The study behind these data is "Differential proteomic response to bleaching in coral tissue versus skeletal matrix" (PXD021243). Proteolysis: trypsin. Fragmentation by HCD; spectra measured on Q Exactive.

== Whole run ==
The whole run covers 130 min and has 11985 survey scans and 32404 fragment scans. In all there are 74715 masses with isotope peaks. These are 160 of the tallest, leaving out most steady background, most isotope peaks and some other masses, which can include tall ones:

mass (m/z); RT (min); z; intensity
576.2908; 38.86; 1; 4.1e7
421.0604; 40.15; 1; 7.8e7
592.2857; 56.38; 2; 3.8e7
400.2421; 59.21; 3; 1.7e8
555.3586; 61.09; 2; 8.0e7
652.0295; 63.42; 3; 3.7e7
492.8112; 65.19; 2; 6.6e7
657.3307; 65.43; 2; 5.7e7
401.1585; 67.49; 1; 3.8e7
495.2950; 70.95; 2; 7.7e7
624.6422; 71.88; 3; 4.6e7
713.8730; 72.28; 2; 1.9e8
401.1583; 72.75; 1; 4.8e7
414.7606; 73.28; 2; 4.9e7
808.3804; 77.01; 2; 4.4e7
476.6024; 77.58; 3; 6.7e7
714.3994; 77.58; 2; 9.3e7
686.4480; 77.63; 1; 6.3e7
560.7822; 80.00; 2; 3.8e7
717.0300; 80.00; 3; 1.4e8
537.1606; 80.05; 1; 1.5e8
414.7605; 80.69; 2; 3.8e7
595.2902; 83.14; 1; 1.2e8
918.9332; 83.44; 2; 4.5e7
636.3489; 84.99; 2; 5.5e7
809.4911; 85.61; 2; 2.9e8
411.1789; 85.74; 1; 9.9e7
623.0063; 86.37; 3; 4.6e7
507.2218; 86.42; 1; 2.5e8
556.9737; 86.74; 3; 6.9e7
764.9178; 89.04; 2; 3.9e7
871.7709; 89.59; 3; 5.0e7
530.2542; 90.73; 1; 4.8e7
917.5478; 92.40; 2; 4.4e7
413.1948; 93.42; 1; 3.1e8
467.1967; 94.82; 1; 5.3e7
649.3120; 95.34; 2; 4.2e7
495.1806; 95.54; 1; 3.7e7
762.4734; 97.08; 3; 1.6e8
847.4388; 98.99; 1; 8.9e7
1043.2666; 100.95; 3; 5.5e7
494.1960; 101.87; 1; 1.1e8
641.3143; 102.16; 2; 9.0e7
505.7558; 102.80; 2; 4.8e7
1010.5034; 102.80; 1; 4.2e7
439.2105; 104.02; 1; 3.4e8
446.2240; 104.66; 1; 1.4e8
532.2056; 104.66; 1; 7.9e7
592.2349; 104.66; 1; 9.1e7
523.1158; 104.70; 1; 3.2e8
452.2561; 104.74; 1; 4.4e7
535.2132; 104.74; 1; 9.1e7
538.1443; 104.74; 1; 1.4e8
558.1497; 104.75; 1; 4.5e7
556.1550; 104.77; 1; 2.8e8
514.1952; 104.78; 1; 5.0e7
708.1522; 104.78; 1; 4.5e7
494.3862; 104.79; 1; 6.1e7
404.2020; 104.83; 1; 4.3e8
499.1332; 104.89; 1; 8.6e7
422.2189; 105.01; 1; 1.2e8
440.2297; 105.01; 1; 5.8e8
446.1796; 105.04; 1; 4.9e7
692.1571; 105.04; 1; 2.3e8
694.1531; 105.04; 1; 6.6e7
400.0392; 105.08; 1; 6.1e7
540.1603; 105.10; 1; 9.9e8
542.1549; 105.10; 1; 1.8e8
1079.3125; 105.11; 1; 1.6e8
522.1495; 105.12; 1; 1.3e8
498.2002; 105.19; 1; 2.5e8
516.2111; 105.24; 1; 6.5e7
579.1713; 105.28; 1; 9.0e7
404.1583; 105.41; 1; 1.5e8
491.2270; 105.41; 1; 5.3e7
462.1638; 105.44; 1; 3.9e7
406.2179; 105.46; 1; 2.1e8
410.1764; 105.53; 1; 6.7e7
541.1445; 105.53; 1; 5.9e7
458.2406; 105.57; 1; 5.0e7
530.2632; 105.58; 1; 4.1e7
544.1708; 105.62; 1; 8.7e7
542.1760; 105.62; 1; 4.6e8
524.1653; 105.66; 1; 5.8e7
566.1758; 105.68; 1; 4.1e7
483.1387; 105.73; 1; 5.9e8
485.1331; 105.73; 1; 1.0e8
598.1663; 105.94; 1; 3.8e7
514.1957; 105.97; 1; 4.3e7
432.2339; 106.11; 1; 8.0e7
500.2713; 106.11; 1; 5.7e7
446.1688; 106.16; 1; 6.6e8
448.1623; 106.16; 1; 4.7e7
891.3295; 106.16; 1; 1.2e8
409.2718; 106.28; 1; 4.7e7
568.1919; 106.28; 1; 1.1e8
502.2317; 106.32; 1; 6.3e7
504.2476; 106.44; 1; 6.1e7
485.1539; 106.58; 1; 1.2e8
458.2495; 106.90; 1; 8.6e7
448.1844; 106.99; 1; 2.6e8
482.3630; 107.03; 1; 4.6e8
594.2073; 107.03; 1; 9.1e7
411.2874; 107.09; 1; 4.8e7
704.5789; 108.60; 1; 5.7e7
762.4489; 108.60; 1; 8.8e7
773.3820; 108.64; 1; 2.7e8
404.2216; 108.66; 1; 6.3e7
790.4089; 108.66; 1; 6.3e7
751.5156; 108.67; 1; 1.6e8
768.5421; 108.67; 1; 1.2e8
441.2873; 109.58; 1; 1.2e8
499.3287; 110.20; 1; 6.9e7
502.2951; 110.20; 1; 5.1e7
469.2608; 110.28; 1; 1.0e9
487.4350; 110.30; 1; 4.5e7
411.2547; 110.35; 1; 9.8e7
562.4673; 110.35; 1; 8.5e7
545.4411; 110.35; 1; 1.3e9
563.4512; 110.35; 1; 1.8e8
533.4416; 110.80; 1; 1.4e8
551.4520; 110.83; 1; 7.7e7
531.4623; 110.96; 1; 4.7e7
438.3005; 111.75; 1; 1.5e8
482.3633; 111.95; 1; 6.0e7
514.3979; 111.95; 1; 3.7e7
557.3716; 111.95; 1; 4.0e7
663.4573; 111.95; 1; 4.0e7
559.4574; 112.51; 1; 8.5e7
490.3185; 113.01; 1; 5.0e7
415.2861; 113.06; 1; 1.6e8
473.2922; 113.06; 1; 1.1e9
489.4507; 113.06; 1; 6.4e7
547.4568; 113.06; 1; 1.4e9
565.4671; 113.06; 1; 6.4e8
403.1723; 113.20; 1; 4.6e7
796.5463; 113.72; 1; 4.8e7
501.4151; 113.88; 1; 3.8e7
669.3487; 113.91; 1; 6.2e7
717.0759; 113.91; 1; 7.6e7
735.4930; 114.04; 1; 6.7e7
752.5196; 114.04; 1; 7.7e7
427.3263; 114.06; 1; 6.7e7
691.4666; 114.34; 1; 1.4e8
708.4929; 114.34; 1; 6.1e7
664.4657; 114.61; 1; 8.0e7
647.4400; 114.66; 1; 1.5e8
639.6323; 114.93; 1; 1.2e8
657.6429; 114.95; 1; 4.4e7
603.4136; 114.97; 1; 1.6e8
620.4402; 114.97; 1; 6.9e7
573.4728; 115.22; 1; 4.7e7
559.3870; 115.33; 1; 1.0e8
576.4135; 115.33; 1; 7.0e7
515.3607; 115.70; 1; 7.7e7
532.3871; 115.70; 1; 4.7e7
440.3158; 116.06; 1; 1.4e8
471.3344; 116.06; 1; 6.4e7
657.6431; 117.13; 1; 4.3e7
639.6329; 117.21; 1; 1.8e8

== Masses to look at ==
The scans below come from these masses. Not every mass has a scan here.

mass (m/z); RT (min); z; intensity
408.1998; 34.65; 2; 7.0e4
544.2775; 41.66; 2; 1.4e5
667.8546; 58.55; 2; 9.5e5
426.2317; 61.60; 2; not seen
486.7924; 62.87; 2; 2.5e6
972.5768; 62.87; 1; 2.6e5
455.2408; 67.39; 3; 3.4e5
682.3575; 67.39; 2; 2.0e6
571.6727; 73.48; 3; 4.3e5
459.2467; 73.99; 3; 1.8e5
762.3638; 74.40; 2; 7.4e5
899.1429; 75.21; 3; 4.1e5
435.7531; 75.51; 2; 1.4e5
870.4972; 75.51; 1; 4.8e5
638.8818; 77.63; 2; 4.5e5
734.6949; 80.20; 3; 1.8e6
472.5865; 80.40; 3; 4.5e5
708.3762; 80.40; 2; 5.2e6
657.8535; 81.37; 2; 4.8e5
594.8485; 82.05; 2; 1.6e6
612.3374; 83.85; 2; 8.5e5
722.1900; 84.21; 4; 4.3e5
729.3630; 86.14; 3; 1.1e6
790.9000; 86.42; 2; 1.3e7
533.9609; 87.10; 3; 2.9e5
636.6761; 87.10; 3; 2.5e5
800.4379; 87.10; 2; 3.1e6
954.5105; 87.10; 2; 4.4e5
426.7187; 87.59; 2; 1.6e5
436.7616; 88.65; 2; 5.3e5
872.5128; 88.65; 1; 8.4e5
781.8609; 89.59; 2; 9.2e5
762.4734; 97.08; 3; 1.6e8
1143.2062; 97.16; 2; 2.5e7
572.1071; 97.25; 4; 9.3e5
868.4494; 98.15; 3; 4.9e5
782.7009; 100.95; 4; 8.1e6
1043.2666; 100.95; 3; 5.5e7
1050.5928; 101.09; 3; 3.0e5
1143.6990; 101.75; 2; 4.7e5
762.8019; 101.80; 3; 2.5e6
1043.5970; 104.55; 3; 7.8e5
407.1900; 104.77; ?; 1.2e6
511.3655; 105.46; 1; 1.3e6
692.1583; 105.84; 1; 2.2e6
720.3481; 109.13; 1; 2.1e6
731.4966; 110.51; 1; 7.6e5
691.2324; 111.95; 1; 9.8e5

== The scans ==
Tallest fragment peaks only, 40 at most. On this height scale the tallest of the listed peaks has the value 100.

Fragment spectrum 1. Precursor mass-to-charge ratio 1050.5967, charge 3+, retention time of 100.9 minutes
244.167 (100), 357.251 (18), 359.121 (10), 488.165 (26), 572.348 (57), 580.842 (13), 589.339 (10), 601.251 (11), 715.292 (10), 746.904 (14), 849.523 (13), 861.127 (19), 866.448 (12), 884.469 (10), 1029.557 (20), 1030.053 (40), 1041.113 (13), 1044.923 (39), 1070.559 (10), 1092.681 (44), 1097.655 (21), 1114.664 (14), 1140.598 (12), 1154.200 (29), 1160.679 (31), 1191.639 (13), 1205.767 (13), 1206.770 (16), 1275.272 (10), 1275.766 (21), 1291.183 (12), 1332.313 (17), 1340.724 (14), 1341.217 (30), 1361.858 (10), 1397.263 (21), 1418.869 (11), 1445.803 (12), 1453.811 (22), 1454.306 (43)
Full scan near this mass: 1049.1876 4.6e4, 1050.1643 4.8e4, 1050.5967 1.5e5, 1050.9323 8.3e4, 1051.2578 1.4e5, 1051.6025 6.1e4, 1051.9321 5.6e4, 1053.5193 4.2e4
Peptide: unassigned

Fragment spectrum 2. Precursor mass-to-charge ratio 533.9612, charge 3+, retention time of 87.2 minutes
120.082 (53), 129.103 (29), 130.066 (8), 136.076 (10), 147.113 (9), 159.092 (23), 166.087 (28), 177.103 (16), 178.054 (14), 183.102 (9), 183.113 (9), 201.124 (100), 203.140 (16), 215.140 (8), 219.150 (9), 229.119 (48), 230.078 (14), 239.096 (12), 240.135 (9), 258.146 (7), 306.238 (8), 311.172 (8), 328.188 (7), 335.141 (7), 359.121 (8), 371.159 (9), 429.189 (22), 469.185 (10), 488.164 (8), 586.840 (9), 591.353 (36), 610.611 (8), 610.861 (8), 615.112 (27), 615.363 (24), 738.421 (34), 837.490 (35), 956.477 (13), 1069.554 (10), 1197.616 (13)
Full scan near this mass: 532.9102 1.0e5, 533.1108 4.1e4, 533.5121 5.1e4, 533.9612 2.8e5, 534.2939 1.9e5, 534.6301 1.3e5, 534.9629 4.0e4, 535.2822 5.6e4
Peptide: NDEELNKLLAGVTIA
Confidence in the match: 90%
Other contenders: -
Peak annotations: y2 203.14; b2 230.08; b3 359.12; b4 488.16; b8 956.48; b9 1069.55; b11 1197.62

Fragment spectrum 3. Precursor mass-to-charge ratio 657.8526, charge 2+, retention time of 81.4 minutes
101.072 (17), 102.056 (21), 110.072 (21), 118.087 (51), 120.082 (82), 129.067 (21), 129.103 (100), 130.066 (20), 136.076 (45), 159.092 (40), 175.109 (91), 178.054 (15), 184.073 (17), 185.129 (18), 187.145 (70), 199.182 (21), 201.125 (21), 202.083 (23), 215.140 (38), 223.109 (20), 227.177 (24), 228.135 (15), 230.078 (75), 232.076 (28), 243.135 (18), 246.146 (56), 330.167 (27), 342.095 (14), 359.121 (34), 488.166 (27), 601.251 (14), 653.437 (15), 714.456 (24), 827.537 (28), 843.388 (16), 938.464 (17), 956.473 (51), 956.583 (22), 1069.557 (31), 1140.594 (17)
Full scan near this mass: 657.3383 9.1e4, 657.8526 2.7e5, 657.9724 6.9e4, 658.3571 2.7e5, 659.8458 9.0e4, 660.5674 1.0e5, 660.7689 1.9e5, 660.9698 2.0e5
Compared with scan 2, this peptide measures about 285.17 Da lighter. Recurring here: that scan's b2, b3, b4, b8 and b9.
Peptide: NDEELNKLLAGV
Confidence in the match: 99%
Other contenders: -
Peak annotations: internal AG-CO 101.07; imm. E 102.06; y1 118.09; internal AG 129.07; y2 175.11; internal LA 185.13; internal LL-CO 199.18; a2 202.08; internal EL-CO 215.14; internal LL 227.18; y3-H2O 228.14; b2 230.08; internal EL 243.14; y3 246.15; b3-NH3 342.10; b3 359.12; b4 488.17; b5 601.25; y7 714.46; y8 827.54; b7 843.39; b8-H2O 938.46; b8 956.47; y9 956.58; b9 1069.56; b10 1140.59

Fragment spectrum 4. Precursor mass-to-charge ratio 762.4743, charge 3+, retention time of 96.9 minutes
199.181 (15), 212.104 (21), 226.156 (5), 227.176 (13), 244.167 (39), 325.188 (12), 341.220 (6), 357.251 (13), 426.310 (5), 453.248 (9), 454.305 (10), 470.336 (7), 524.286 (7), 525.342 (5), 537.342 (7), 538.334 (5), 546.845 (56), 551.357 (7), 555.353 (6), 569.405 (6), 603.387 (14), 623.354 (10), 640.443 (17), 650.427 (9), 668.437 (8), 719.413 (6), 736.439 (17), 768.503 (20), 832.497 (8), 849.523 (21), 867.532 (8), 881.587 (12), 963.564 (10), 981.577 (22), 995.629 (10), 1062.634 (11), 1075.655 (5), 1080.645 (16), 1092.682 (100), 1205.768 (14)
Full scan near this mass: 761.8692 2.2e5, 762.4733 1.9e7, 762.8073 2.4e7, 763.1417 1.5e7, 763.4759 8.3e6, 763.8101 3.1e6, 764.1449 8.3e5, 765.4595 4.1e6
Peptide: LLAGVTIAQGGVLPNIQAVLLPK
Confidence in the match: 99%
Other contenders: -
Peak annotations: a2 199.18; internal PN 212.10; y2-H2O 226.16; b2 227.18; y2 244.17; internal LPN 325.19; internal LAGV 341.22; y3 357.25; a5 426.31; internal PNIQ 453.25; b5 454.31; y4 470.34; internal PNIQA 524.29; b6-H2O 537.34; y10-NH3^2 538.33; y10^2 546.85; b6 555.35; y5 569.41; y11^2 603.39; internal PNIQAV 623.35; y6 640.44; b7-H2O 650.43; b7 668.44; y7 768.50; b9-H2O 849.52; b9 867.53; y8 881.59; b11-H2O 963.56; b11 981.58; y9 995.63; b12-H2O 1062.63; y10-NH3 1075.66; b12 1080.65; y10 1092.68; y11 1205.77

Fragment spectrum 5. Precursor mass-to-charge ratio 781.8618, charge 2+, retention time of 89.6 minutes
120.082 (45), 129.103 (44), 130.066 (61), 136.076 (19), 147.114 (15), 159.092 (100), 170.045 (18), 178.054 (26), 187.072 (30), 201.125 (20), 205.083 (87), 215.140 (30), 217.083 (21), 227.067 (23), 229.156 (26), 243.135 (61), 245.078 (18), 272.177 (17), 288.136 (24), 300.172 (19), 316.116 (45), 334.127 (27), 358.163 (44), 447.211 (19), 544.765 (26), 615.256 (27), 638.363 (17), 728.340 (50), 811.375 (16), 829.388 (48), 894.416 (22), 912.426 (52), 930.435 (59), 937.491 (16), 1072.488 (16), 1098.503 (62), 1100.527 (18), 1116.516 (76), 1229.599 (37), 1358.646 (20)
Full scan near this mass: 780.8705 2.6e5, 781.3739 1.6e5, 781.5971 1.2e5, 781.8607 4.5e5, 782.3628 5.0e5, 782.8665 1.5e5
Peptide: DTFNHLTTWLEDA
Confidence in the match: 99%
Other contenders: -
Peak annotations: imm. F 120.08; imm. W 159.09; y2-H2O 187.07; y2 205.08; internal LT 215.14; b2 217.08; internal ED-H2O 227.07; internal LE 243.14; internal ED 245.08; internal WL-CO 272.18; internal TW 288.14; internal WL 300.17; y3-H2O 316.12; y3 334.13; internal LED 358.16; y4 447.21; b5 615.26; b6 728.34; b7-H2O 811.38; b7 829.39; b8-H2O 912.43; b8 930.44; b9-H2O 1098.50; b9 1116.52; b10 1229.60; b11 1358.65

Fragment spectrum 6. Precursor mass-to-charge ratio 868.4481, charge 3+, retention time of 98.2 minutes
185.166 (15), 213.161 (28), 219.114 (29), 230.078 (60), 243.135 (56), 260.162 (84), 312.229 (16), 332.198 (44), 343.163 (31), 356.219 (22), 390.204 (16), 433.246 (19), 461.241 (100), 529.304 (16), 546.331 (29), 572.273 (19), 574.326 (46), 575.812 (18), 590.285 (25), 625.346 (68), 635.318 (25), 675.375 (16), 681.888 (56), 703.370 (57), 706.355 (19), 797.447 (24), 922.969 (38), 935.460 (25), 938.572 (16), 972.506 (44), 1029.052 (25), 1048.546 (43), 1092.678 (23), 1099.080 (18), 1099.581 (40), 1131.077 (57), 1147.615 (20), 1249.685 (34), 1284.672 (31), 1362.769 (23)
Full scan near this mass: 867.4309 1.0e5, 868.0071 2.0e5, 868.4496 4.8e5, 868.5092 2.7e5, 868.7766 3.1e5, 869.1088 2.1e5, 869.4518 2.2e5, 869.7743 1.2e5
Peptide: DLLELQSLSAAVESTGQ[Deamidated]AKAEAQSR
Confidence in the match: 20%
Other contenders: DLLELQ[Deamidated]SLSAAVESTGQAKAEAQSR, 20%; DLLELQSLSAAVESTGQAKAEAQSR via the M+1 peak, 10%
The 1 Da shift has two readings: isotope or deamidation.
Peak annotations (best match): y3 390.20; y4 461.24; y5-H2O 572.27; y5 590.29

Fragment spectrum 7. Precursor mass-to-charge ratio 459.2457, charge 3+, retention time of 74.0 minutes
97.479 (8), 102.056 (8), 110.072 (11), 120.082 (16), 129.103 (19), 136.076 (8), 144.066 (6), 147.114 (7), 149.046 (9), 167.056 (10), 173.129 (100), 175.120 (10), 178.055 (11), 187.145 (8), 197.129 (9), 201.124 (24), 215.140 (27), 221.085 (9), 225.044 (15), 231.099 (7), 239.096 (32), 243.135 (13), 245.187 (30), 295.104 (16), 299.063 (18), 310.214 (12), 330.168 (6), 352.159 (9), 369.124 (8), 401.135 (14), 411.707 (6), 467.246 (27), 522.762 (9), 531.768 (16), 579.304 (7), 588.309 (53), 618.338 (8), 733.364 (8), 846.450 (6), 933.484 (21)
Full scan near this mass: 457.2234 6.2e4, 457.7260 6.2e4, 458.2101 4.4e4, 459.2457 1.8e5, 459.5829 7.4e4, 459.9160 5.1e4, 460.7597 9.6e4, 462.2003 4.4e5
Peptide: SILESLDKWER
Confidence in the match: 99%
Other contenders: -
Peak annotations: imm. E 102.06; a2 173.13; y1 175.12; b2 201.12; internal LE-CO 215.14; internal LE 243.14; internal LES 330.17; y7^2 467.25; y8-H2O^2 522.76; y8^2 531.77; y9-H2O^2 579.30; y9^2 588.31; y4 618.34; y5 733.36; y6 846.45; y7 933.48

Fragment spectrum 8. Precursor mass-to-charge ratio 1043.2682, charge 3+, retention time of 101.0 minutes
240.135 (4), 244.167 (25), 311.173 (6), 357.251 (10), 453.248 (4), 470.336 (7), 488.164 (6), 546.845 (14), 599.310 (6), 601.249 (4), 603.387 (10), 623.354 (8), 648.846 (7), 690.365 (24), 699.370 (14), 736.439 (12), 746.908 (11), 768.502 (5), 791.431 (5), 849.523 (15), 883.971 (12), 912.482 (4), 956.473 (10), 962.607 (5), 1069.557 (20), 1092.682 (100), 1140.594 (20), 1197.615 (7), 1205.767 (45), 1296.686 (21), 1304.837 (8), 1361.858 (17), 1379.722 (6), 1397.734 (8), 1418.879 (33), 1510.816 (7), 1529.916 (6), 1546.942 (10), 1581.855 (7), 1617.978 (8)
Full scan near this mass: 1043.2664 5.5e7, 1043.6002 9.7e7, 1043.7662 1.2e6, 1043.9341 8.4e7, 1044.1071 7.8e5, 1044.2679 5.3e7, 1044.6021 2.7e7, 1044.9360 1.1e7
Relative to scan 4, this peptide measures about 842.38 Da heavier. The peaks in common include scan 4's y2, y3, y4, y7, y10, y10^2, y11 and y11^2. Moved by the same mass: that scan's b2 to 1069.56 (b9 here), b5 to 1296.69 (b12 here), b6 to 1397.73 (b13 here), b7 to 1510.82 (b14 here).
Peptide: NDEELNKLLAGVTIAQGGVLPNIQAVLLPK
Confidence in the match: 99%
Other contenders: -
Peak annotations: y2 244.17; y3 357.25; internal PNIQ 453.25; y4 470.34; b4 488.16; y10^2 546.85; b11^2 599.31; b5 601.25; y11^2 603.39; internal PNIQAV 623.35; b12^2 648.85; b13-H2O^2 690.37; b13^2 699.37; b14-H2O^2 746.91; y7 768.50; b15^2 791.43; b17^2 883.97; b18^2 912.48; b8 956.47; b9 1069.56; y10 1092.68; b10 1140.59; b11 1197.62; y11 1205.77; b12 1296.69; y12 1304.84; y13 1361.86; b13-H2O 1379.72; b13 1397.73; y14 1418.88; b14 1510.82; y15-NH3 1529.92; y15 1546.94; b15 1581.86; y16 1617.98

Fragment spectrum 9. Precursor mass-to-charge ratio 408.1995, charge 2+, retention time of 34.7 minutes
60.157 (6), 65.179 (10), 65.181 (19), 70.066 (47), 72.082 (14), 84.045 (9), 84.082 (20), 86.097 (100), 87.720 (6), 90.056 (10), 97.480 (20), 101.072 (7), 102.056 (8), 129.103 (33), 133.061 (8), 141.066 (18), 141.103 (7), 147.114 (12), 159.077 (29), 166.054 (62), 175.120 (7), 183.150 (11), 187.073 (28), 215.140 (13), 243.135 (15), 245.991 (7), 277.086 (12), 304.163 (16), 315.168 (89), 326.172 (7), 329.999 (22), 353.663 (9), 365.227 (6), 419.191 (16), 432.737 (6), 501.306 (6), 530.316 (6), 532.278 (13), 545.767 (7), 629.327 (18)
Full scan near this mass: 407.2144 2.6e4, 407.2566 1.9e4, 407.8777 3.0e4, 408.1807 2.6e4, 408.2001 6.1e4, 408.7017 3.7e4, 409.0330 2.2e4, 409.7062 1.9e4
Peptide: GEPIDER
Confidence in the match: 99%
Other contenders: -
Peak annotations: imm. P 70.07; imm. E-H2O 84.05; imm. L/I 86.10; imm. E 102.06; a2 159.08; y1 175.12; b2 187.07; y2 304.16; y5^2 315.17; internal PID 326.17; y3 419.19; y4 532.28; y5 629.33

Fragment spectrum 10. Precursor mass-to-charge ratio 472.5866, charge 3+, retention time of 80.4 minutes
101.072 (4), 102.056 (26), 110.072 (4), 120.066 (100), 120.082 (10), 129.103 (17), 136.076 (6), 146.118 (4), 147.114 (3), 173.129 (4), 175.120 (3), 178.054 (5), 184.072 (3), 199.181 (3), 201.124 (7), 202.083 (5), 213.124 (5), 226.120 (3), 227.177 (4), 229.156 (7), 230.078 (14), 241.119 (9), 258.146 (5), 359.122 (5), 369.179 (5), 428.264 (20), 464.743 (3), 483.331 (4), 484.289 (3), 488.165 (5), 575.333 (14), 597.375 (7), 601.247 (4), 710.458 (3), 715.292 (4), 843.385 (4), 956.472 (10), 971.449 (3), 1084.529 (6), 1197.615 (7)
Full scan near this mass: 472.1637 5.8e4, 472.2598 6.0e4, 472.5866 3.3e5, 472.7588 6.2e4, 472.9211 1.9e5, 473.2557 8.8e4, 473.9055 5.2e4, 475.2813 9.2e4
Relative to scan 3, this peptide measures about 101.05 Da heavier. The peaks in common include that scan's b2, b3, b4, b5, b7 and b8.
Peptide: NDEELNKLLAGVT
Confidence in the match: 99%
Other contenders: -
Peak annotations: y1-H2O 102.06; y1 120.07; internal LL-CO 199.18; y2-H2O 201.12; a2 202.08; internal LL 227.18; b2 230.08; y3-H2O 258.15; b3 359.12; b4 488.17; b5 601.25; b6 715.29; b7 843.39; b8 956.47; b11 1197.62

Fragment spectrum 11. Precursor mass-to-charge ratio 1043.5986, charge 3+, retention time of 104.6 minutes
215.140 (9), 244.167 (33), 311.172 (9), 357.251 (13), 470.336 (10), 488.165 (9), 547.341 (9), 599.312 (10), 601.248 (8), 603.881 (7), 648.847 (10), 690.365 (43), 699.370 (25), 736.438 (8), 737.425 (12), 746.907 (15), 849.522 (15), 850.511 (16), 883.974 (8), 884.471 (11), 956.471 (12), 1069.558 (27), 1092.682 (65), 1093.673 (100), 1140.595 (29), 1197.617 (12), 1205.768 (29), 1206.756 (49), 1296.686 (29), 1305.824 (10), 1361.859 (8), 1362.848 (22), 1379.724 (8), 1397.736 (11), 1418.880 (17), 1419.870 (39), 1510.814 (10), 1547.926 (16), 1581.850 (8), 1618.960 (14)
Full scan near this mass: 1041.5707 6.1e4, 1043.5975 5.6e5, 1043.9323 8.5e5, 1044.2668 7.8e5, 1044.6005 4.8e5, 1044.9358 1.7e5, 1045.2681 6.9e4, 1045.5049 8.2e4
Compared with scan 8, this peptide measures about 0.99 Da heavier. The peaks in common include scan 8's b13, b13^2, b14, b15, b17^2, y2, y3 and y4. Shifted by that mass, divided by the ion's charge: scan 8's y10 to 1093.67, y10^2 to 547.34, y11 to 1206.76, y11^2 to 603.88, y12 to 1305.82.
Peptide: NDEELNKLLAGVTIAQGGVLPNIQ[Deamidated]AVLLPK
Confidence in the match: 55%
Other contenders: NDEELNKLLAGVTIAQGGVLPN[Deamidated]IQAVLLPK, 35%
The fragments leave the site open.
Peak annotations (best match): internal TI 215.14; y2 244.17; y3 357.25; y4 470.34; b4 488.17; y10^2 547.34; b11^2 599.31; b5 601.25; y11^2 603.88; b12^2 648.85; b13-H2O^2 690.37; b13^2 699.37; b14-H2O^2 746.91; b17^2 883.97; b17^2+i 884.47; b8 956.47; b9 1069.56; y10 1093.67; b10 1140.60; b11 1197.62; y11 1206.76; b12 1296.69; y12 1305.82; y13 1362.85; b13-H2O 1379.72; b13 1397.74; y14 1419.87; b14 1510.81; y15 1547.93; b15 1581.85; y16 1618.96

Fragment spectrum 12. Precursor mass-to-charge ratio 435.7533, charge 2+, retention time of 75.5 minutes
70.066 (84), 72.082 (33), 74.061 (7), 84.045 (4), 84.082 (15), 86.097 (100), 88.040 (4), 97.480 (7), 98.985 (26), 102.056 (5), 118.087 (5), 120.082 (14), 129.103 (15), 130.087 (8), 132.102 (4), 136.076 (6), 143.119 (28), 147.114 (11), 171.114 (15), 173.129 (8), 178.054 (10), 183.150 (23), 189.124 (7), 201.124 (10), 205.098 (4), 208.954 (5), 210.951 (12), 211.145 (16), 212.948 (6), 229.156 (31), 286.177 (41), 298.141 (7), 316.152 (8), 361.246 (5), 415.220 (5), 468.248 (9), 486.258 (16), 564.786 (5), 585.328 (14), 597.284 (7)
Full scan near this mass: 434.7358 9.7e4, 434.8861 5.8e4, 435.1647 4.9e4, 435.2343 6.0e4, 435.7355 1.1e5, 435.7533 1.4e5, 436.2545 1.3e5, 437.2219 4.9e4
Peptide: AVDSLVPIG
Confidence in the match: 95%
Other contenders: -
Peak annotations: imm. P 70.07; imm. V 72.08; imm. L/I 86.10; imm. D 88.04; a2 143.12; b2 171.11; internal SL-CO 173.13; internal PI-CO 183.15; y2 189.12; internal SL 201.12; internal PI 211.15; y3 286.18; internal DSL-H2O 298.14; internal DSL 316.15; internal VDSL 415.22; b5-H2O 468.25; b5 486.26; b6 585.33

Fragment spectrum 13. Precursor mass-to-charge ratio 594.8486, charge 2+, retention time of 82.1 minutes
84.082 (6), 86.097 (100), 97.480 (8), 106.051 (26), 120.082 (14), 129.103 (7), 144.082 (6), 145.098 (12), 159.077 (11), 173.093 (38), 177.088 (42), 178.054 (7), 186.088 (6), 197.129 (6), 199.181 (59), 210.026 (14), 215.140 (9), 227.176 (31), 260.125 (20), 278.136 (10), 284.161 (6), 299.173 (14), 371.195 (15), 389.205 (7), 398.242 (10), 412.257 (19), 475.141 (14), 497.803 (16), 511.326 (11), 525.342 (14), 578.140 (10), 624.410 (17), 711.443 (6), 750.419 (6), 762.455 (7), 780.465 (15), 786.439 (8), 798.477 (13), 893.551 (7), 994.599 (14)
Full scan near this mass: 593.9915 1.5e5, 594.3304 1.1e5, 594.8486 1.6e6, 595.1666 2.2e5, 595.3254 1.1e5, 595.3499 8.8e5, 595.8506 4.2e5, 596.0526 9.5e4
Peptide: LIGQIVSSITAS
Confidence in the match: 99%
Other contenders: -
Peak annotations: imm. L/I 86.10; y1 106.05; internal TA-CO 145.10; y2-H2O 159.08; internal TA 173.09; y2 177.09; internal GQ 186.09; internal IT-H2O 197.13; a2 199.18; internal IT 215.14; b2 227.18; y3-H2O 260.13; y3 278.14; internal IGQ 299.17; internal SSIT 389.21; internal GQIV 398.24; b4 412.26; b5 525.34; b6 624.41; b7 711.44; b8-H2O 780.47; b8 798.48; b9-H2O 893.55; b10-H2O 994.60

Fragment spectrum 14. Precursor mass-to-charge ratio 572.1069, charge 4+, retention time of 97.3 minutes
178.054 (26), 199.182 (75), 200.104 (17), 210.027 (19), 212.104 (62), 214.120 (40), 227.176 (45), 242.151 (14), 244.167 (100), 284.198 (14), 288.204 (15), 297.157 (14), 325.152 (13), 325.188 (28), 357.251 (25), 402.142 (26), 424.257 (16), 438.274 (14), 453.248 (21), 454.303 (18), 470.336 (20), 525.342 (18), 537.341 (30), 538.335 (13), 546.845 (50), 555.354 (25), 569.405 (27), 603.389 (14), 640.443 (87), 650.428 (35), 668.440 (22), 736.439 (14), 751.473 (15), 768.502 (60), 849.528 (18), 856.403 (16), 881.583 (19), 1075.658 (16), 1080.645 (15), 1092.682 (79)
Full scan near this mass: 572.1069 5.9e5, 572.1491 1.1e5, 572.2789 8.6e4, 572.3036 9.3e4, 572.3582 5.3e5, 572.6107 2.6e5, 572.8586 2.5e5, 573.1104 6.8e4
The same neutral mass as scan 4, at another charge and at about the same time. The peaks in common include that scan's y4, y5, y6, y7, y8, y10, y10^2 and y11^2.
Peptide: LLAGVTIAQGGVLPNIQAVLLPK
Confidence in the match: 99%
Other contenders: -
Peak annotations: a2 199.18; internal AQ 200.10; internal PN 212.10; internal GGV 214.12; b2 227.18; internal IQ 242.15; y2 244.17; internal AVL 284.20; internal LPN 325.19; y3 357.25; internal VLPN 424.26; internal LPNI 438.27; internal PNIQ 453.25; b5 454.30; y4 470.34; b6-H2O 537.34; y10-NH3^2 538.34; y10^2 546.85; b6 555.35; y5 569.41; y11^2 603.39; y6 640.44; b7-H2O 650.43; b7 668.44; y7-NH3 751.47; y7 768.50; b9-H2O 849.53; y8 881.58; y10-NH3 1075.66; b12 1080.65; y10 1092.68

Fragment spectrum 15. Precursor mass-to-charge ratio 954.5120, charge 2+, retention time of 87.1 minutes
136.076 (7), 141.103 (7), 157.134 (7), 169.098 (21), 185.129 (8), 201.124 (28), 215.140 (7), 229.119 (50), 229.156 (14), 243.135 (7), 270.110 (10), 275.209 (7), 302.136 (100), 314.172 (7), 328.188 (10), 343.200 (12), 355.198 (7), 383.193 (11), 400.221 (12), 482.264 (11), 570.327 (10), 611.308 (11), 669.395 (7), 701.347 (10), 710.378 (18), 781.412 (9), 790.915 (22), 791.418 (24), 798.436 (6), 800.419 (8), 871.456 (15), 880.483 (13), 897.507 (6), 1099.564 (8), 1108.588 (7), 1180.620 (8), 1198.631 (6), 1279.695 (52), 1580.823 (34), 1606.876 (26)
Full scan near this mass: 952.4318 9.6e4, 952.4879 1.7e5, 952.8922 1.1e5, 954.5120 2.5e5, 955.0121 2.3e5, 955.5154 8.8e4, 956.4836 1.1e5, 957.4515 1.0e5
Peptide: DIVPGDIVEVAVGDKVPAD
Confidence in the match: 90%
Other contenders: -
Peak annotations: internal PA-CO 141.10; internal PA 169.10; a2 201.12; b2 229.12; internal PGD 270.11; y3 302.14; b3 328.19; internal DKV 343.20; y4-H2O 383.19; internal VGDK 400.22; b5 482.26; internal PGDIVE 611.31; y7 701.35; b7 710.38; y16^2 790.92; y16^2+i 791.42; y8 800.42; y9 871.46; y11 1099.56; b11 1108.59; y12-H2O 1180.62; y12 1198.63; y16 1580.82; b16 1606.88

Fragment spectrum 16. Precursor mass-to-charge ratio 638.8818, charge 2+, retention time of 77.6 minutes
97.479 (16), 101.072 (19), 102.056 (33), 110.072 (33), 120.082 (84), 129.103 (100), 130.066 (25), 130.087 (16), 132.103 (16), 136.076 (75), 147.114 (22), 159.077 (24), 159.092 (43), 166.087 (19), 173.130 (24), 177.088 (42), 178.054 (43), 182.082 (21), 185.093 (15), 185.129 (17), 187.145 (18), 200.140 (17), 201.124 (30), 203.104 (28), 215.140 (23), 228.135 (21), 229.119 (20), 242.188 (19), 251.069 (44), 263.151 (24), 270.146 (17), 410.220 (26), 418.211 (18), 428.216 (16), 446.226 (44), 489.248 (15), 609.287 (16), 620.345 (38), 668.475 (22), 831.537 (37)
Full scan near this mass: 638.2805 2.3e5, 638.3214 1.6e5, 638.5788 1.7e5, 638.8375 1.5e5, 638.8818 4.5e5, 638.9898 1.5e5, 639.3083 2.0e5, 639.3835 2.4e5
Peptide: LKLSILYPATTG
Confidence in the match: 80%
Other contenders: -
Peak annotations: imm. Y 136.08; y2-H2O 159.08; y2 177.09; b2 242.19; internal PAT 270.15; y5-H2O 428.22; y5 446.23; y6 609.29; b6 668.48; b7 831.54

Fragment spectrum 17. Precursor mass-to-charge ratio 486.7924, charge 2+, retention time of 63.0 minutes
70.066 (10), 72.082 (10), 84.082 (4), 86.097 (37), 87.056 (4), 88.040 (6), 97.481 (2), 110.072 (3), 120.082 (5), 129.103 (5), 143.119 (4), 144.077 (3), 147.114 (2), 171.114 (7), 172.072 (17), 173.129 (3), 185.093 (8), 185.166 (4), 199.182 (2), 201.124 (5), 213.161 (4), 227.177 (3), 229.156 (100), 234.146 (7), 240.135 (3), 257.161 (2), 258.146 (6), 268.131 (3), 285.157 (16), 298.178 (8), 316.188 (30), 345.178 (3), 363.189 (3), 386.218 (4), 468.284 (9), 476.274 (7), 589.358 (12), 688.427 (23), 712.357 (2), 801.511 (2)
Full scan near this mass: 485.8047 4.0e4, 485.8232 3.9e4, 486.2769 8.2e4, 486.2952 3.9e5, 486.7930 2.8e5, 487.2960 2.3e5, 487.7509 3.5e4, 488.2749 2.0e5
Peptide: NGIVLEISK
Confidence in the match: 95%
Other contenders: -
Peak annotations: imm. V 72.08; imm. K-NH3 84.08; imm. L/I 86.10; a1 87.06; y1-H2O 129.10; a2 144.08; y1 147.11; b2 172.07; y2 234.15; a3 257.16; b3-NH3 268.13; b3 285.16; y4 476.27; y5 589.36; y6 688.43; y7 801.51

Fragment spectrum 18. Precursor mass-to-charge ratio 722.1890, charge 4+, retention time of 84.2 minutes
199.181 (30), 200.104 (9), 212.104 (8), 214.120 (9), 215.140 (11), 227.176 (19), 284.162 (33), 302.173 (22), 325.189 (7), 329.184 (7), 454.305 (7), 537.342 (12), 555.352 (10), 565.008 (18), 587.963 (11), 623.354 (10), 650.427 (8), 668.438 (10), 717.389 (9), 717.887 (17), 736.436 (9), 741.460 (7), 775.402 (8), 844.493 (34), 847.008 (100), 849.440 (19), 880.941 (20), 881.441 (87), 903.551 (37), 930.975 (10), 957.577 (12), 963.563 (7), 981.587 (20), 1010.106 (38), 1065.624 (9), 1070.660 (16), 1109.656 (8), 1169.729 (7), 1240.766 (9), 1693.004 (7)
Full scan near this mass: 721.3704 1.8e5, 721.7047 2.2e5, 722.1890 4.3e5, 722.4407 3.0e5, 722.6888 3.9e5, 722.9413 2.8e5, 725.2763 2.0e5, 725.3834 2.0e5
Relative to scan 4, this peptide measures about 600.33 Da heavier. Shared peaks include scan 4's b2, b5, b6 and b7. Moved by the same mass: scan 4's y2 to 844.49 (y8 here), y3 to 957.58 (y9 here), y4 to 1070.66 (y10 here), y5 to 1169.73 (y11 here), y6 to 1240.77 (y12 here).
Peptide: LLAGVTIAQGGVLPNIQAVLLPKKTAGDK
Confidence in the match: 99%
Other contenders: -
Peak annotations: a2 199.18; internal AQ 200.10; internal PN 212.10; internal GGV 214.12; internal TI 215.14; b2 227.18; internal LPN 325.19; internal AGVT 329.18; b5 454.31; b6-H2O 537.34; b6 555.35; y16^3 565.01; internal PNIQAV 623.35; b7-H2O 650.43; b7 668.44; y14^2 741.46; y8 844.49; y16^2 847.01; y17^2 903.55; y9 957.58; b11-H2O 963.56; y20^2 1010.11; y21-NH3^2 1065.62; y10 1070.66; y22^2 1109.66; y11 1169.73; y12 1240.77; y16 1693.00

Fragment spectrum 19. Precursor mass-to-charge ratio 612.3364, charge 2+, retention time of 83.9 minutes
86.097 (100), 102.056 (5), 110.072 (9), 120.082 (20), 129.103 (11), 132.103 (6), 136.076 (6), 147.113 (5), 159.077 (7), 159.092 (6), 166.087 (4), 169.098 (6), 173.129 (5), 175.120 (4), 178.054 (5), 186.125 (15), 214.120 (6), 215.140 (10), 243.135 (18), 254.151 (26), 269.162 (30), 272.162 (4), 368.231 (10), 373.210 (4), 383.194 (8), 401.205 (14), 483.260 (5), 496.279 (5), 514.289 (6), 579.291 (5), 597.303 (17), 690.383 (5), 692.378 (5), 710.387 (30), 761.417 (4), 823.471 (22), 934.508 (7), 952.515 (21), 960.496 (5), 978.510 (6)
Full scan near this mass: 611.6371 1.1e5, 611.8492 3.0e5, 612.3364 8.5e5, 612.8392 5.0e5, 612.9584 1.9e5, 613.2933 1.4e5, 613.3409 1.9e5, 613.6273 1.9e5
Peptide: GTIEILNDVHL
Confidence in the match: 99%
Other contenders: -
Peak annotations: imm. L/I 86.10; imm. E 102.06; imm. H 110.07; y1 132.10; b2 159.08; internal TI 215.14; internal IE 243.14; b3-H2O 254.15; y2 269.16; b3 272.16; y3 368.23; a4 373.21; b4-H2O 383.19; b4 401.21; y4 483.26; b5-H2O 496.28; b5 514.29; y5-H2O 579.29; y5 597.30; y6-H2O 692.38; y6 710.39; y7 823.47; y8-H2O 934.51; y8 952.52

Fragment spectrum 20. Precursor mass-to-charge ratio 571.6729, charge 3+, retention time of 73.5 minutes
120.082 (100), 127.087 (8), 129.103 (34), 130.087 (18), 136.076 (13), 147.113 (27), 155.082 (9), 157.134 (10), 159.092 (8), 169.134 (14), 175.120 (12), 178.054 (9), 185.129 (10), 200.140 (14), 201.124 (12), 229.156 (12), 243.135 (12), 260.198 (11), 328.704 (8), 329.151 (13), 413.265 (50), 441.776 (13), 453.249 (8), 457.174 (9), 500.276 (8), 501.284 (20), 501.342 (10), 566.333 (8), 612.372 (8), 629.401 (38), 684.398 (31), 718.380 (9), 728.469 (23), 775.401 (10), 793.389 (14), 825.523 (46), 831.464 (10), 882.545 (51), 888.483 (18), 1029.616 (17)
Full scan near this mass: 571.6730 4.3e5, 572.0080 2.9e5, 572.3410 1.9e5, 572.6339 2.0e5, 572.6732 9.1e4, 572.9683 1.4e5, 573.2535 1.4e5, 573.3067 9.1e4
Peptide: IAKEEIFGPVQQLIK
Confidence in the match: 99%
Other contenders: -
Peak annotations: imm. F 120.08; internal GP-CO 127.09; y1-H2O 129.10; y1-NH3 130.09; y1 147.11; internal GP 155.08; a2 157.13; b2 185.13; internal AK 200.14; internal EI 243.14; y2 260.20; y7^2 413.27; y8^2 441.78; internal PVQQ 453.25; internal KEEI 500.28; y4 501.34; internal PVQQL 566.33; y5-NH3 612.37; y5 629.40; b6 684.40; y6 728.47; y7 825.52; b7 831.46; y8 882.55; b8 888.48; y9 1029.62

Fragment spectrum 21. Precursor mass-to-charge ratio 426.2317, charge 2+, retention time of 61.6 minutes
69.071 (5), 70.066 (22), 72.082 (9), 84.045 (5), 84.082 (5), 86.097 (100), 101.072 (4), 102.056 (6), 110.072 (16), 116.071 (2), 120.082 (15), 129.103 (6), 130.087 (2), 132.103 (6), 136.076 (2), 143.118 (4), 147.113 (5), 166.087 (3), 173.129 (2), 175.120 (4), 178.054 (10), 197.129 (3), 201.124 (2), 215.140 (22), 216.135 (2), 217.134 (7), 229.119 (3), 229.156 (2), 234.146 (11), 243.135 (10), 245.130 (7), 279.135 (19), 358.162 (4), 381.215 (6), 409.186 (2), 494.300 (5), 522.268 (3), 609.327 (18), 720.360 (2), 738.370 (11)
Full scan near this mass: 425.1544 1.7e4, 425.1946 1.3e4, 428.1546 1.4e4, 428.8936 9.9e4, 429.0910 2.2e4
Peptide: LEIDAYK
Confidence in the match: 75%
Other contenders: DLEIAYK, 10%; LEDIAYK, 5%
Peak annotations (best match): imm. E-H2O 84.05; imm. K-NH3 84.08; imm. L/I 86.10; imm. E 102.06; y1-H2O 129.10; y1-NH3 130.09; imm. Y 136.08; y1 147.11; internal ID-CO 201.12; a2 215.14; internal ID 229.12; b2 243.14; internal EID 358.16; y3 381.22; y5 609.33; y6-H2O 720.36; y6 738.37

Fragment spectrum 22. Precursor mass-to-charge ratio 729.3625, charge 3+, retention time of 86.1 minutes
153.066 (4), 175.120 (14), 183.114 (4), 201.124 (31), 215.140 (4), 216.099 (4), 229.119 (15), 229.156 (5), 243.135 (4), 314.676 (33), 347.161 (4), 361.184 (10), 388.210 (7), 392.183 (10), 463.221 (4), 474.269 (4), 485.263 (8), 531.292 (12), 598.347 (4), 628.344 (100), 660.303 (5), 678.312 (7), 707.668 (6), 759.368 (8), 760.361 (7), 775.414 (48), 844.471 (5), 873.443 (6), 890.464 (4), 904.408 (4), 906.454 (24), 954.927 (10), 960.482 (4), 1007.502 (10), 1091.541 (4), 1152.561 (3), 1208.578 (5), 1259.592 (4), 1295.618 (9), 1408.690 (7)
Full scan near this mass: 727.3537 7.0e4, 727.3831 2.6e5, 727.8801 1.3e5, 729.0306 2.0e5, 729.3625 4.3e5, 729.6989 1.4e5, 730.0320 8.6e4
Peptide: DLYANTVLSGGSTMFPGIADR via the M+1 peak
Confidence in the match: 85%
Other contenders: -
Peak annotations: y1 175.12; a2 201.12; internal NT 216.10; b2 229.12; y6^2 314.68; y3 361.18; y7^2 388.21; b3 392.18; b4 463.22; y4 474.27; y5 531.29; y6 628.34; b6-H2O 660.30; b6 678.31; b7-H2O 759.37; b7-NH3 760.36; y7 775.41; b8-NH3 873.44; b8 890.46; y8 906.45; y9 1007.50; b11 1091.54; y12 1208.58; y13 1295.62; y14 1408.69

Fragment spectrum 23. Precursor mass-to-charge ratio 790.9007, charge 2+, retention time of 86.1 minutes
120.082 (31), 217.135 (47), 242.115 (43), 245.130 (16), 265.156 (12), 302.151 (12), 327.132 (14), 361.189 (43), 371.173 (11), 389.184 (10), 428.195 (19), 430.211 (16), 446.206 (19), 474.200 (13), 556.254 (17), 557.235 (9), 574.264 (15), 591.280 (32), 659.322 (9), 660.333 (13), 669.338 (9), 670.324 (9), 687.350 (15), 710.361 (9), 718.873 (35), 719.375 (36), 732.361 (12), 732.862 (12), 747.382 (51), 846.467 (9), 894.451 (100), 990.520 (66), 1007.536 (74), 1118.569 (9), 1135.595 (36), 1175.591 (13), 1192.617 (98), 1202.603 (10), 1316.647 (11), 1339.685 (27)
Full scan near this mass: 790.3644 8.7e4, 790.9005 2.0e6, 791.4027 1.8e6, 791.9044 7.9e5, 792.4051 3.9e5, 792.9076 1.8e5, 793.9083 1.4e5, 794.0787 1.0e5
Peptide: SGPFGQLFRPDNFV
Confidence in the match: 50%
Other contenders: SGPFGQIFRPDNFV, 50%
Leucine and isoleucine cannot be told apart here.
Peak annotations (best match): imm. F 120.08; internal PF-CO 217.14; b3 242.12; internal PF 245.13; y2 265.16; internal GPF 302.15; internal PDN 327.13; y3-H2O 361.19; b4-H2O 371.17; b4 389.18; b5-H2O 428.20; internal PFGQ 430.21; b5 446.21; internal PDNF 474.20; b6-H2O 556.25; b6-NH3 557.24; b6 574.26; y5 591.28; b7-H2O 669.34; b7-NH3 670.32; b7 687.35; y12-NH3^2 710.36; y12^2 718.87; y12^2+i 719.38; b13^2 732.36; b13^2+i 732.86; y6 747.38; y7 894.45; b9 990.52; y8 1007.54; y9-NH3 1118.57; y9 1135.60; y10-NH3 1175.59; y10 1192.62; b11 1202.60; b12 1316.65; y11 1339.69

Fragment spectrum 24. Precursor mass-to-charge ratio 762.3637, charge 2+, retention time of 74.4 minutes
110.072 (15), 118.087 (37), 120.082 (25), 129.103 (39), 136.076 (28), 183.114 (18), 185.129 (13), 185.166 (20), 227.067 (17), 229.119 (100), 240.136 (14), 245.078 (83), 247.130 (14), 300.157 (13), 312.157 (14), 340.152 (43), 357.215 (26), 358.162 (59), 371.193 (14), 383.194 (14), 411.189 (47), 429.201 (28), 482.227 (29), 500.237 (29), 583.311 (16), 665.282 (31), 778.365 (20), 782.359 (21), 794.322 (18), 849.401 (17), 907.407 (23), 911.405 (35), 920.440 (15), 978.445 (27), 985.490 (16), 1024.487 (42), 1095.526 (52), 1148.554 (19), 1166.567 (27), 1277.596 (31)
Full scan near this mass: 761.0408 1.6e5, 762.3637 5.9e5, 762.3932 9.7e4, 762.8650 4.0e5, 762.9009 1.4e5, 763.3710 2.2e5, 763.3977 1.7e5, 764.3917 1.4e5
Peptide: EDLAALEKDYEEV
Confidence in the match: 99%
Other contenders: -
Peak annotations: y1 118.09; imm. Y 136.08; internal LA 185.13; b2-H2O 227.07; y2-H2O 229.12; b2 245.08; y2 247.13; internal DLA 300.16; b3-H2O 340.15; b3 358.16; internal DLAA 371.19; b4-H2O 411.19; b4 429.20; b5-H2O 482.23; b5 500.24; y6 782.36; y7 911.41; b9 985.49; y8 1024.49; y9 1095.53; b10 1148.55; y10 1166.57; b11 1277.60

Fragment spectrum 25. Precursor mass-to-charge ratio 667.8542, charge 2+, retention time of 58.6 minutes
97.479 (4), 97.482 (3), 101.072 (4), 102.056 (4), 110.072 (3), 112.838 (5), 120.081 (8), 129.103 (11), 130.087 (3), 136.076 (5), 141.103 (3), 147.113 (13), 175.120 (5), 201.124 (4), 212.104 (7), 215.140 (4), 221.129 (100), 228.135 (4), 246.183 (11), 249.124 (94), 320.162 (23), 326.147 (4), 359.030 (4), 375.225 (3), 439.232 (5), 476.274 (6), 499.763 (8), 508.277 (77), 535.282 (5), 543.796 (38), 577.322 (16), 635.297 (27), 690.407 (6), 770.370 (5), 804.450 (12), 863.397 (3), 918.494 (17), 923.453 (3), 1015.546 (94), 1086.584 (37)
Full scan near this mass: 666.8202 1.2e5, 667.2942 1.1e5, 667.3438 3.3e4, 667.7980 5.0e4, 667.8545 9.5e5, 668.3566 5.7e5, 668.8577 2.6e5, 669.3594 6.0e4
Peptide: TFAPQNVTTEVK
Confidence in the match: 98%
Other contenders: -
Peak annotations: imm. Q 101.07; imm. E 102.06; imm. F 120.08; y1-H2O 129.10; y1-NH3 130.09; y1 147.11; internal VT 201.12; a2 221.13; y2 246.18; b2 249.12; b3 320.16; y3 375.23; internal PQNV 439.23; y4 476.27; y9-NH3^2 499.76; y9^2 508.28; y10-NH3^2 535.28; y10^2 543.80; y5 577.32; y8 918.49; y9 1015.55; y10 1086.58

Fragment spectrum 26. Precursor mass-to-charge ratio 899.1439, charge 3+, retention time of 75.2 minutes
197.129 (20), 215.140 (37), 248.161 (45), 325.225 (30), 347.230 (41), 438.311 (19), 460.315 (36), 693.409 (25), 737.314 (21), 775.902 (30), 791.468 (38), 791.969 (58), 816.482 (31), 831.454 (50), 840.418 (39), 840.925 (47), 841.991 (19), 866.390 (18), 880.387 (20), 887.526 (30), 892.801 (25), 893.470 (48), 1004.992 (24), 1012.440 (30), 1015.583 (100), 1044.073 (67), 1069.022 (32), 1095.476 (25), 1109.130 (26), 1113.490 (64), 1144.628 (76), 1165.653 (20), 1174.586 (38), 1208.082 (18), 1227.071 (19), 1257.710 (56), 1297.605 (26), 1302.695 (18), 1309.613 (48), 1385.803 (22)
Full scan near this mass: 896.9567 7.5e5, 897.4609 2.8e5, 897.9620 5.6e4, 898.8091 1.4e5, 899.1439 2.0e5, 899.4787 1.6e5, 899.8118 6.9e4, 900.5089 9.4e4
Peptide: none found

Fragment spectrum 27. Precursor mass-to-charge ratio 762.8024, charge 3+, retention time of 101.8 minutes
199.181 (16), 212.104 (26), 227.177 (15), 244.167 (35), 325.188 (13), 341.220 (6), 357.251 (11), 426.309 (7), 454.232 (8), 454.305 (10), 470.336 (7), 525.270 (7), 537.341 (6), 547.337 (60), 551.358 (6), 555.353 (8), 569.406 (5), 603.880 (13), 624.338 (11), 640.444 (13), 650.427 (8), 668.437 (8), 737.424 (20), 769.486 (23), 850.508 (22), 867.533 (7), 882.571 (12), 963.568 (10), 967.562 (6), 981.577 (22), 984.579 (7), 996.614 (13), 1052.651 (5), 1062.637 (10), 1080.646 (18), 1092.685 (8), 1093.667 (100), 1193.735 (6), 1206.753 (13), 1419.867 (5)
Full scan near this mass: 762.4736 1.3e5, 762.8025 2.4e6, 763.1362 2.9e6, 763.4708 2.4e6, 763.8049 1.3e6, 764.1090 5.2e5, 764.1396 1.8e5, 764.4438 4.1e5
Compared with scan 4, the neutral mass is about 0.98 Da heavier. Recurring here: that scan's b9, b11, b12, y2, y3, y4, y5 and y6. Moved by the same mass, divided by the ion's charge: that scan's y7 to 769.49, y8 to 882.57, y9 to 996.61, y10 to 1093.67, y10^2 to 547.34.
Peptide: LLAGVTIAQGGVLPNIQ[Deamidated]AVLLPK
Confidence in the match: 99%
Other contenders: -
Peak annotations: a2 199.18; internal PN 212.10; b2 227.18; y2 244.17; internal LPN 325.19; internal LAGV 341.22; y3 357.25; a5 426.31; internal PNIQ[Deamidated] 454.23; b5 454.31; y4 470.34; internal PNIQ[Deamidated]A 525.27; b6-H2O 537.34; y10^2 547.34; b6 555.35; y5 569.41; y11^2 603.88; internal PNIQ[Deamidated]AV 624.34; y6 640.44; b7-H2O 650.43; b7 668.44; y7 769.49; b9-NH3 850.51; b9 867.53; y8 882.57; b11-H2O 963.57; b11 981.58; y9 996.61; a12 1052.65; b12-H2O 1062.64; b12 1080.65; y10 1093.67; b13 1193.74; y11 1206.75; y14 1419.87

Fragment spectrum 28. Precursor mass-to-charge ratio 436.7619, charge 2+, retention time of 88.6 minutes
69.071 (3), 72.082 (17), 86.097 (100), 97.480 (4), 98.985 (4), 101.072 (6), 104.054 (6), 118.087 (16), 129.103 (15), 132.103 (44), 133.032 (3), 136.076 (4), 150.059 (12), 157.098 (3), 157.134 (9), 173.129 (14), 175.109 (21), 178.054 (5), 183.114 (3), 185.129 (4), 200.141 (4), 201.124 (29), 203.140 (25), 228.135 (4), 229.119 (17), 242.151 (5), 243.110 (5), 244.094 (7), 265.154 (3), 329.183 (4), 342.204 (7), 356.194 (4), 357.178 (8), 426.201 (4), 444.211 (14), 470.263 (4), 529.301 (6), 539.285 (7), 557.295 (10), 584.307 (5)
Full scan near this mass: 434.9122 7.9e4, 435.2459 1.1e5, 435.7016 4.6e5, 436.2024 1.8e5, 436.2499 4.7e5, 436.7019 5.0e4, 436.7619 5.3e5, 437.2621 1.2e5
Peptide: SLQDIIAI
Confidence in the match: 99%
Other contenders: -
Peak annotations: imm. L/I 86.10; imm. Q 101.07; y1 132.10; a2 173.13; b2-H2O 183.11; y2-H2O 185.13; b2 201.12; y2 203.14; internal DI 229.12; internal LQ 242.15; internal QD 244.09; b3 329.18; internal DII 342.20; internal LQD 357.18; b4-H2O 426.20; b4 444.21; internal LQDI 470.26; a5 529.30; b5-H2O 539.29; b5 557.30

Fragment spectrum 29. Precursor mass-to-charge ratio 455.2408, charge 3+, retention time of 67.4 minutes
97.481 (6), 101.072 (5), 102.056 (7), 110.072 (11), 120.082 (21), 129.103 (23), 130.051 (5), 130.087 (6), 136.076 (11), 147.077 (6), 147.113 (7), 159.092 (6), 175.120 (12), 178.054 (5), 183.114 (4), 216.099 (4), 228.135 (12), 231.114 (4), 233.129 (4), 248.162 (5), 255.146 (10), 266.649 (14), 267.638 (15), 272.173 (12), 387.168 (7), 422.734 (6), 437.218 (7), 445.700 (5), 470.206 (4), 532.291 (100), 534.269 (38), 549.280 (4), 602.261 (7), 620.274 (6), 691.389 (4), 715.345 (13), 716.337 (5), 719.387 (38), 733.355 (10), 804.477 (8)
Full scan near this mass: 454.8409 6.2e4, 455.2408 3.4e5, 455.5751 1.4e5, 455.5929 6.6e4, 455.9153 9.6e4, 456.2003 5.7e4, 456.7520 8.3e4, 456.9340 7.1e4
Peptide: EFQTNLVPYPR
Confidence in the match: 99%
Other contenders: -
Peak annotations: imm. Q 101.07; a1 102.06; imm. F 120.08; imm. Y 136.08; y1 175.12; internal TN 216.10; internal NL 228.14; y2-NH3 255.15; y4^2 266.65; y2 272.17; b3-H2O 387.17; y4 532.29; b5-H2O 602.26; b5 620.27; b6-H2O 715.35; b6 733.36

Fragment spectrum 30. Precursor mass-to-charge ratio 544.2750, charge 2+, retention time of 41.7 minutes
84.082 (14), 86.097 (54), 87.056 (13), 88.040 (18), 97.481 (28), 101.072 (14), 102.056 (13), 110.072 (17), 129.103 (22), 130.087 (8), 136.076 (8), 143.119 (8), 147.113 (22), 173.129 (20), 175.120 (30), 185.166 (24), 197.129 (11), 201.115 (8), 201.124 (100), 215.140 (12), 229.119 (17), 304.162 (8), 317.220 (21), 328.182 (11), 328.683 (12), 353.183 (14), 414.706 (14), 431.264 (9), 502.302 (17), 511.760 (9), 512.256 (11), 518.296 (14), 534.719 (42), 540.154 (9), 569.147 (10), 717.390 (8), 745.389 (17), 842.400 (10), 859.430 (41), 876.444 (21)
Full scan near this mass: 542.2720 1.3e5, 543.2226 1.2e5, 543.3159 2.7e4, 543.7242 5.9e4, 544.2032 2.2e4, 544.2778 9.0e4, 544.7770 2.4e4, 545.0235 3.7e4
Peptide: DINNEANGIK
Confidence in the match: 99%
Other contenders: -
Peak annotations: imm. K-NH3 84.08; imm. L/I 86.10; imm. N 87.06; a1 88.04; imm. E 102.06; y1-H2O 129.10; y1-NH3 130.09; y1 147.11; a2 201.12; b2 229.12; y3 317.22; y4 431.26; y5 502.30; y7 745.39; y8-NH3 842.40; y8 859.43

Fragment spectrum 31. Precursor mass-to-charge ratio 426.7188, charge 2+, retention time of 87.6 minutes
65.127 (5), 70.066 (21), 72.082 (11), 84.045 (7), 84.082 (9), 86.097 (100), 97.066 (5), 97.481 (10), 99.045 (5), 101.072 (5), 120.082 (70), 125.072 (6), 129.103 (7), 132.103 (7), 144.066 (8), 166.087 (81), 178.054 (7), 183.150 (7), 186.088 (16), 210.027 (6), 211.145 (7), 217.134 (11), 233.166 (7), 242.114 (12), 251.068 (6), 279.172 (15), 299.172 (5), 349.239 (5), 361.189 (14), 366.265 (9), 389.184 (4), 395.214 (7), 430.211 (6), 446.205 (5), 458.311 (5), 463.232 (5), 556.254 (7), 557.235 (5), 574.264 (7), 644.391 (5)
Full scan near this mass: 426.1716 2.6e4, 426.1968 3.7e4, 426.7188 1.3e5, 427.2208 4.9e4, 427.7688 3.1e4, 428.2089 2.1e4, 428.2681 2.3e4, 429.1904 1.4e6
Peptide: SGPFGQLF
Confidence in the match: 50%
Other contenders: SGPFGQIF, 50%
Leucine and isoleucine cannot be told apart here.
Peak annotations (best match): imm. P 70.07; imm. Q-NH3 84.05; imm. L/I 86.10; imm. Q 101.07; imm. F 120.08; y1 166.09; internal GQ 186.09; b3 242.11; y2 279.17; internal GQL 299.17; a4 361.19; b4 389.18; internal PFGQ 430.21; b5 446.21; b6-H2O 556.25; b6-NH3 557.24; b6 574.26

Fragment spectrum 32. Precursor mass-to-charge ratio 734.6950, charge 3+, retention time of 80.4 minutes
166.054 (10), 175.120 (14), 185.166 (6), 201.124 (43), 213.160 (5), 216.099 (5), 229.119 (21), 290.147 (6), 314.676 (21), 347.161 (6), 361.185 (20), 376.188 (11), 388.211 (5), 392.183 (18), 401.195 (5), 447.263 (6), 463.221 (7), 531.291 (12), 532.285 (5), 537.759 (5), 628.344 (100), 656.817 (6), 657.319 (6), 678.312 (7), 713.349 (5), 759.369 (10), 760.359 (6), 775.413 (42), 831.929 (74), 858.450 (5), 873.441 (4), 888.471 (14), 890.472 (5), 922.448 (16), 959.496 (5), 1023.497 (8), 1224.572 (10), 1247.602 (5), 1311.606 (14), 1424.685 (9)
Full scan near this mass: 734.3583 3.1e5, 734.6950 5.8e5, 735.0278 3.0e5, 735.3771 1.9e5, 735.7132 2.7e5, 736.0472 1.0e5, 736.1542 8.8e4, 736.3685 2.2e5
Peptide: DLYANTVLSGGSTM[Oxidation]FPGIADR via the M+1 peak
Confidence in the match: 85%
Other contenders: DLYANTVLSGGTSM[Oxidation]FPGIADR via the M+1 peak, 5%
The evidence is split between these peptides.
Peak annotations (best match): y1 175.12; internal VL-CO 185.17; a2 201.12; internal VL 213.16; internal NT 216.10; b2 229.12; y2 290.15; y6^2 314.68; y3 361.19; y7^2 388.21; b3 392.18; b4 463.22; y5 531.29; y6 628.34; b6 678.31; b7-H2O 759.37; b7-NH3 760.36; y7 775.41; y8-CH4SO 858.45; b8-NH3 873.44; b8 890.47; y8 922.45; b9-H2O 959.50; y9 1023.50; y12 1224.57; y13-CH4SO 1247.60; y13 1311.61; y14 1424.69

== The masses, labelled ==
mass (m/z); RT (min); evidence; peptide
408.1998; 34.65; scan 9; GEPIDER
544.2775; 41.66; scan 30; DINNEANGIK
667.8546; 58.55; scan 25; TFAPQNVTTEVK
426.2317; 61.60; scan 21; LEIDAYK (uncertain)
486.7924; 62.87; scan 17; NGIVLEISK
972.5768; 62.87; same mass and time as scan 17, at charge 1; NGIVLEISK
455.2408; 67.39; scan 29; EFQTNLVPYPR
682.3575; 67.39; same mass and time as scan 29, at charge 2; EFQTNLVPYPR
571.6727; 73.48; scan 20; IAKEEIFGPVQQLIK
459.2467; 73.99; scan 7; SILESLDKWER
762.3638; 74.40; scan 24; EDLAALEKDYEEV
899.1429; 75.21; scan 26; unknown
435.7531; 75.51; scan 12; AVDSLVPIG
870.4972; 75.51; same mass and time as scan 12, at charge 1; AVDSLVPIG
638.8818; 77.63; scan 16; LKLSILYPATTG (uncertain)
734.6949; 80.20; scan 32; DLYANTVLSGGSTM[Oxidation]FPGIADR via the M+1 peak
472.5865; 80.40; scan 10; NDEELNKLLAGVT
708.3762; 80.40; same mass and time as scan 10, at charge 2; NDEELNKLLAGVT
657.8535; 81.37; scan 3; NDEELNKLLAGV
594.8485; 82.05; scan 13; LIGQIVSSITAS
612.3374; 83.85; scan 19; GTIEILNDVHL
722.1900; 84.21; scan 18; LLAGVTIAQGGVLPNIQAVLLPKKTAGDK
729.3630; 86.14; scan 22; DLYANTVLSGGSTMFPGIADR via the M+1 peak
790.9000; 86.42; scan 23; SGPFGQLFRPDNFV (I or L uncertain)
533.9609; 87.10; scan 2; NDEELNKLLAGVTIA
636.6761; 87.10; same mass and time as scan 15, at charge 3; DIVPGDIVEVAVGDKVPAD
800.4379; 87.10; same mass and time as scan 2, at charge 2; NDEELNKLLAGVTIA
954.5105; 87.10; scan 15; DIVPGDIVEVAVGDKVPAD
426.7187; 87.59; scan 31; SGPFGQLF (I or L uncertain)
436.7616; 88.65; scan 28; SLQDIIAI
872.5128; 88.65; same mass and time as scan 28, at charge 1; SLQDIIAI
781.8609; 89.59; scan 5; DTFNHLTTWLEDA
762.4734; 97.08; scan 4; LLAGVTIAQGGVLPNIQAVLLPK
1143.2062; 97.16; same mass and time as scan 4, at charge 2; LLAGVTIAQGGVLPNIQAVLLPK
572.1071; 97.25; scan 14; LLAGVTIAQGGVLPNIQAVLLPK
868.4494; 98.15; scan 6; DLLELQSLSAAVESTGQ[Deamidated]AKAEAQSR (only a guess)
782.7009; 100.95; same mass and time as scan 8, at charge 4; NDEELNKLLAGVTIAQGGVLPNIQAVLLPK
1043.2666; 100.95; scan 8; NDEELNKLLAGVTIAQGGVLPNIQAVLLPK
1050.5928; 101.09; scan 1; unknown
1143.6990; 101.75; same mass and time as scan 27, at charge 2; LLAGVTIAQGGVLPNIQ[Deamidated]AVLLPK
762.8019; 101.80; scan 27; LLAGVTIAQGGVLPNIQ[Deamidated]AVLLPK
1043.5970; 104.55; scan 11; NDEELNKLLAGVTIAQGGVLPNIQ[Deamidated]AVLLPK (site uncertain)
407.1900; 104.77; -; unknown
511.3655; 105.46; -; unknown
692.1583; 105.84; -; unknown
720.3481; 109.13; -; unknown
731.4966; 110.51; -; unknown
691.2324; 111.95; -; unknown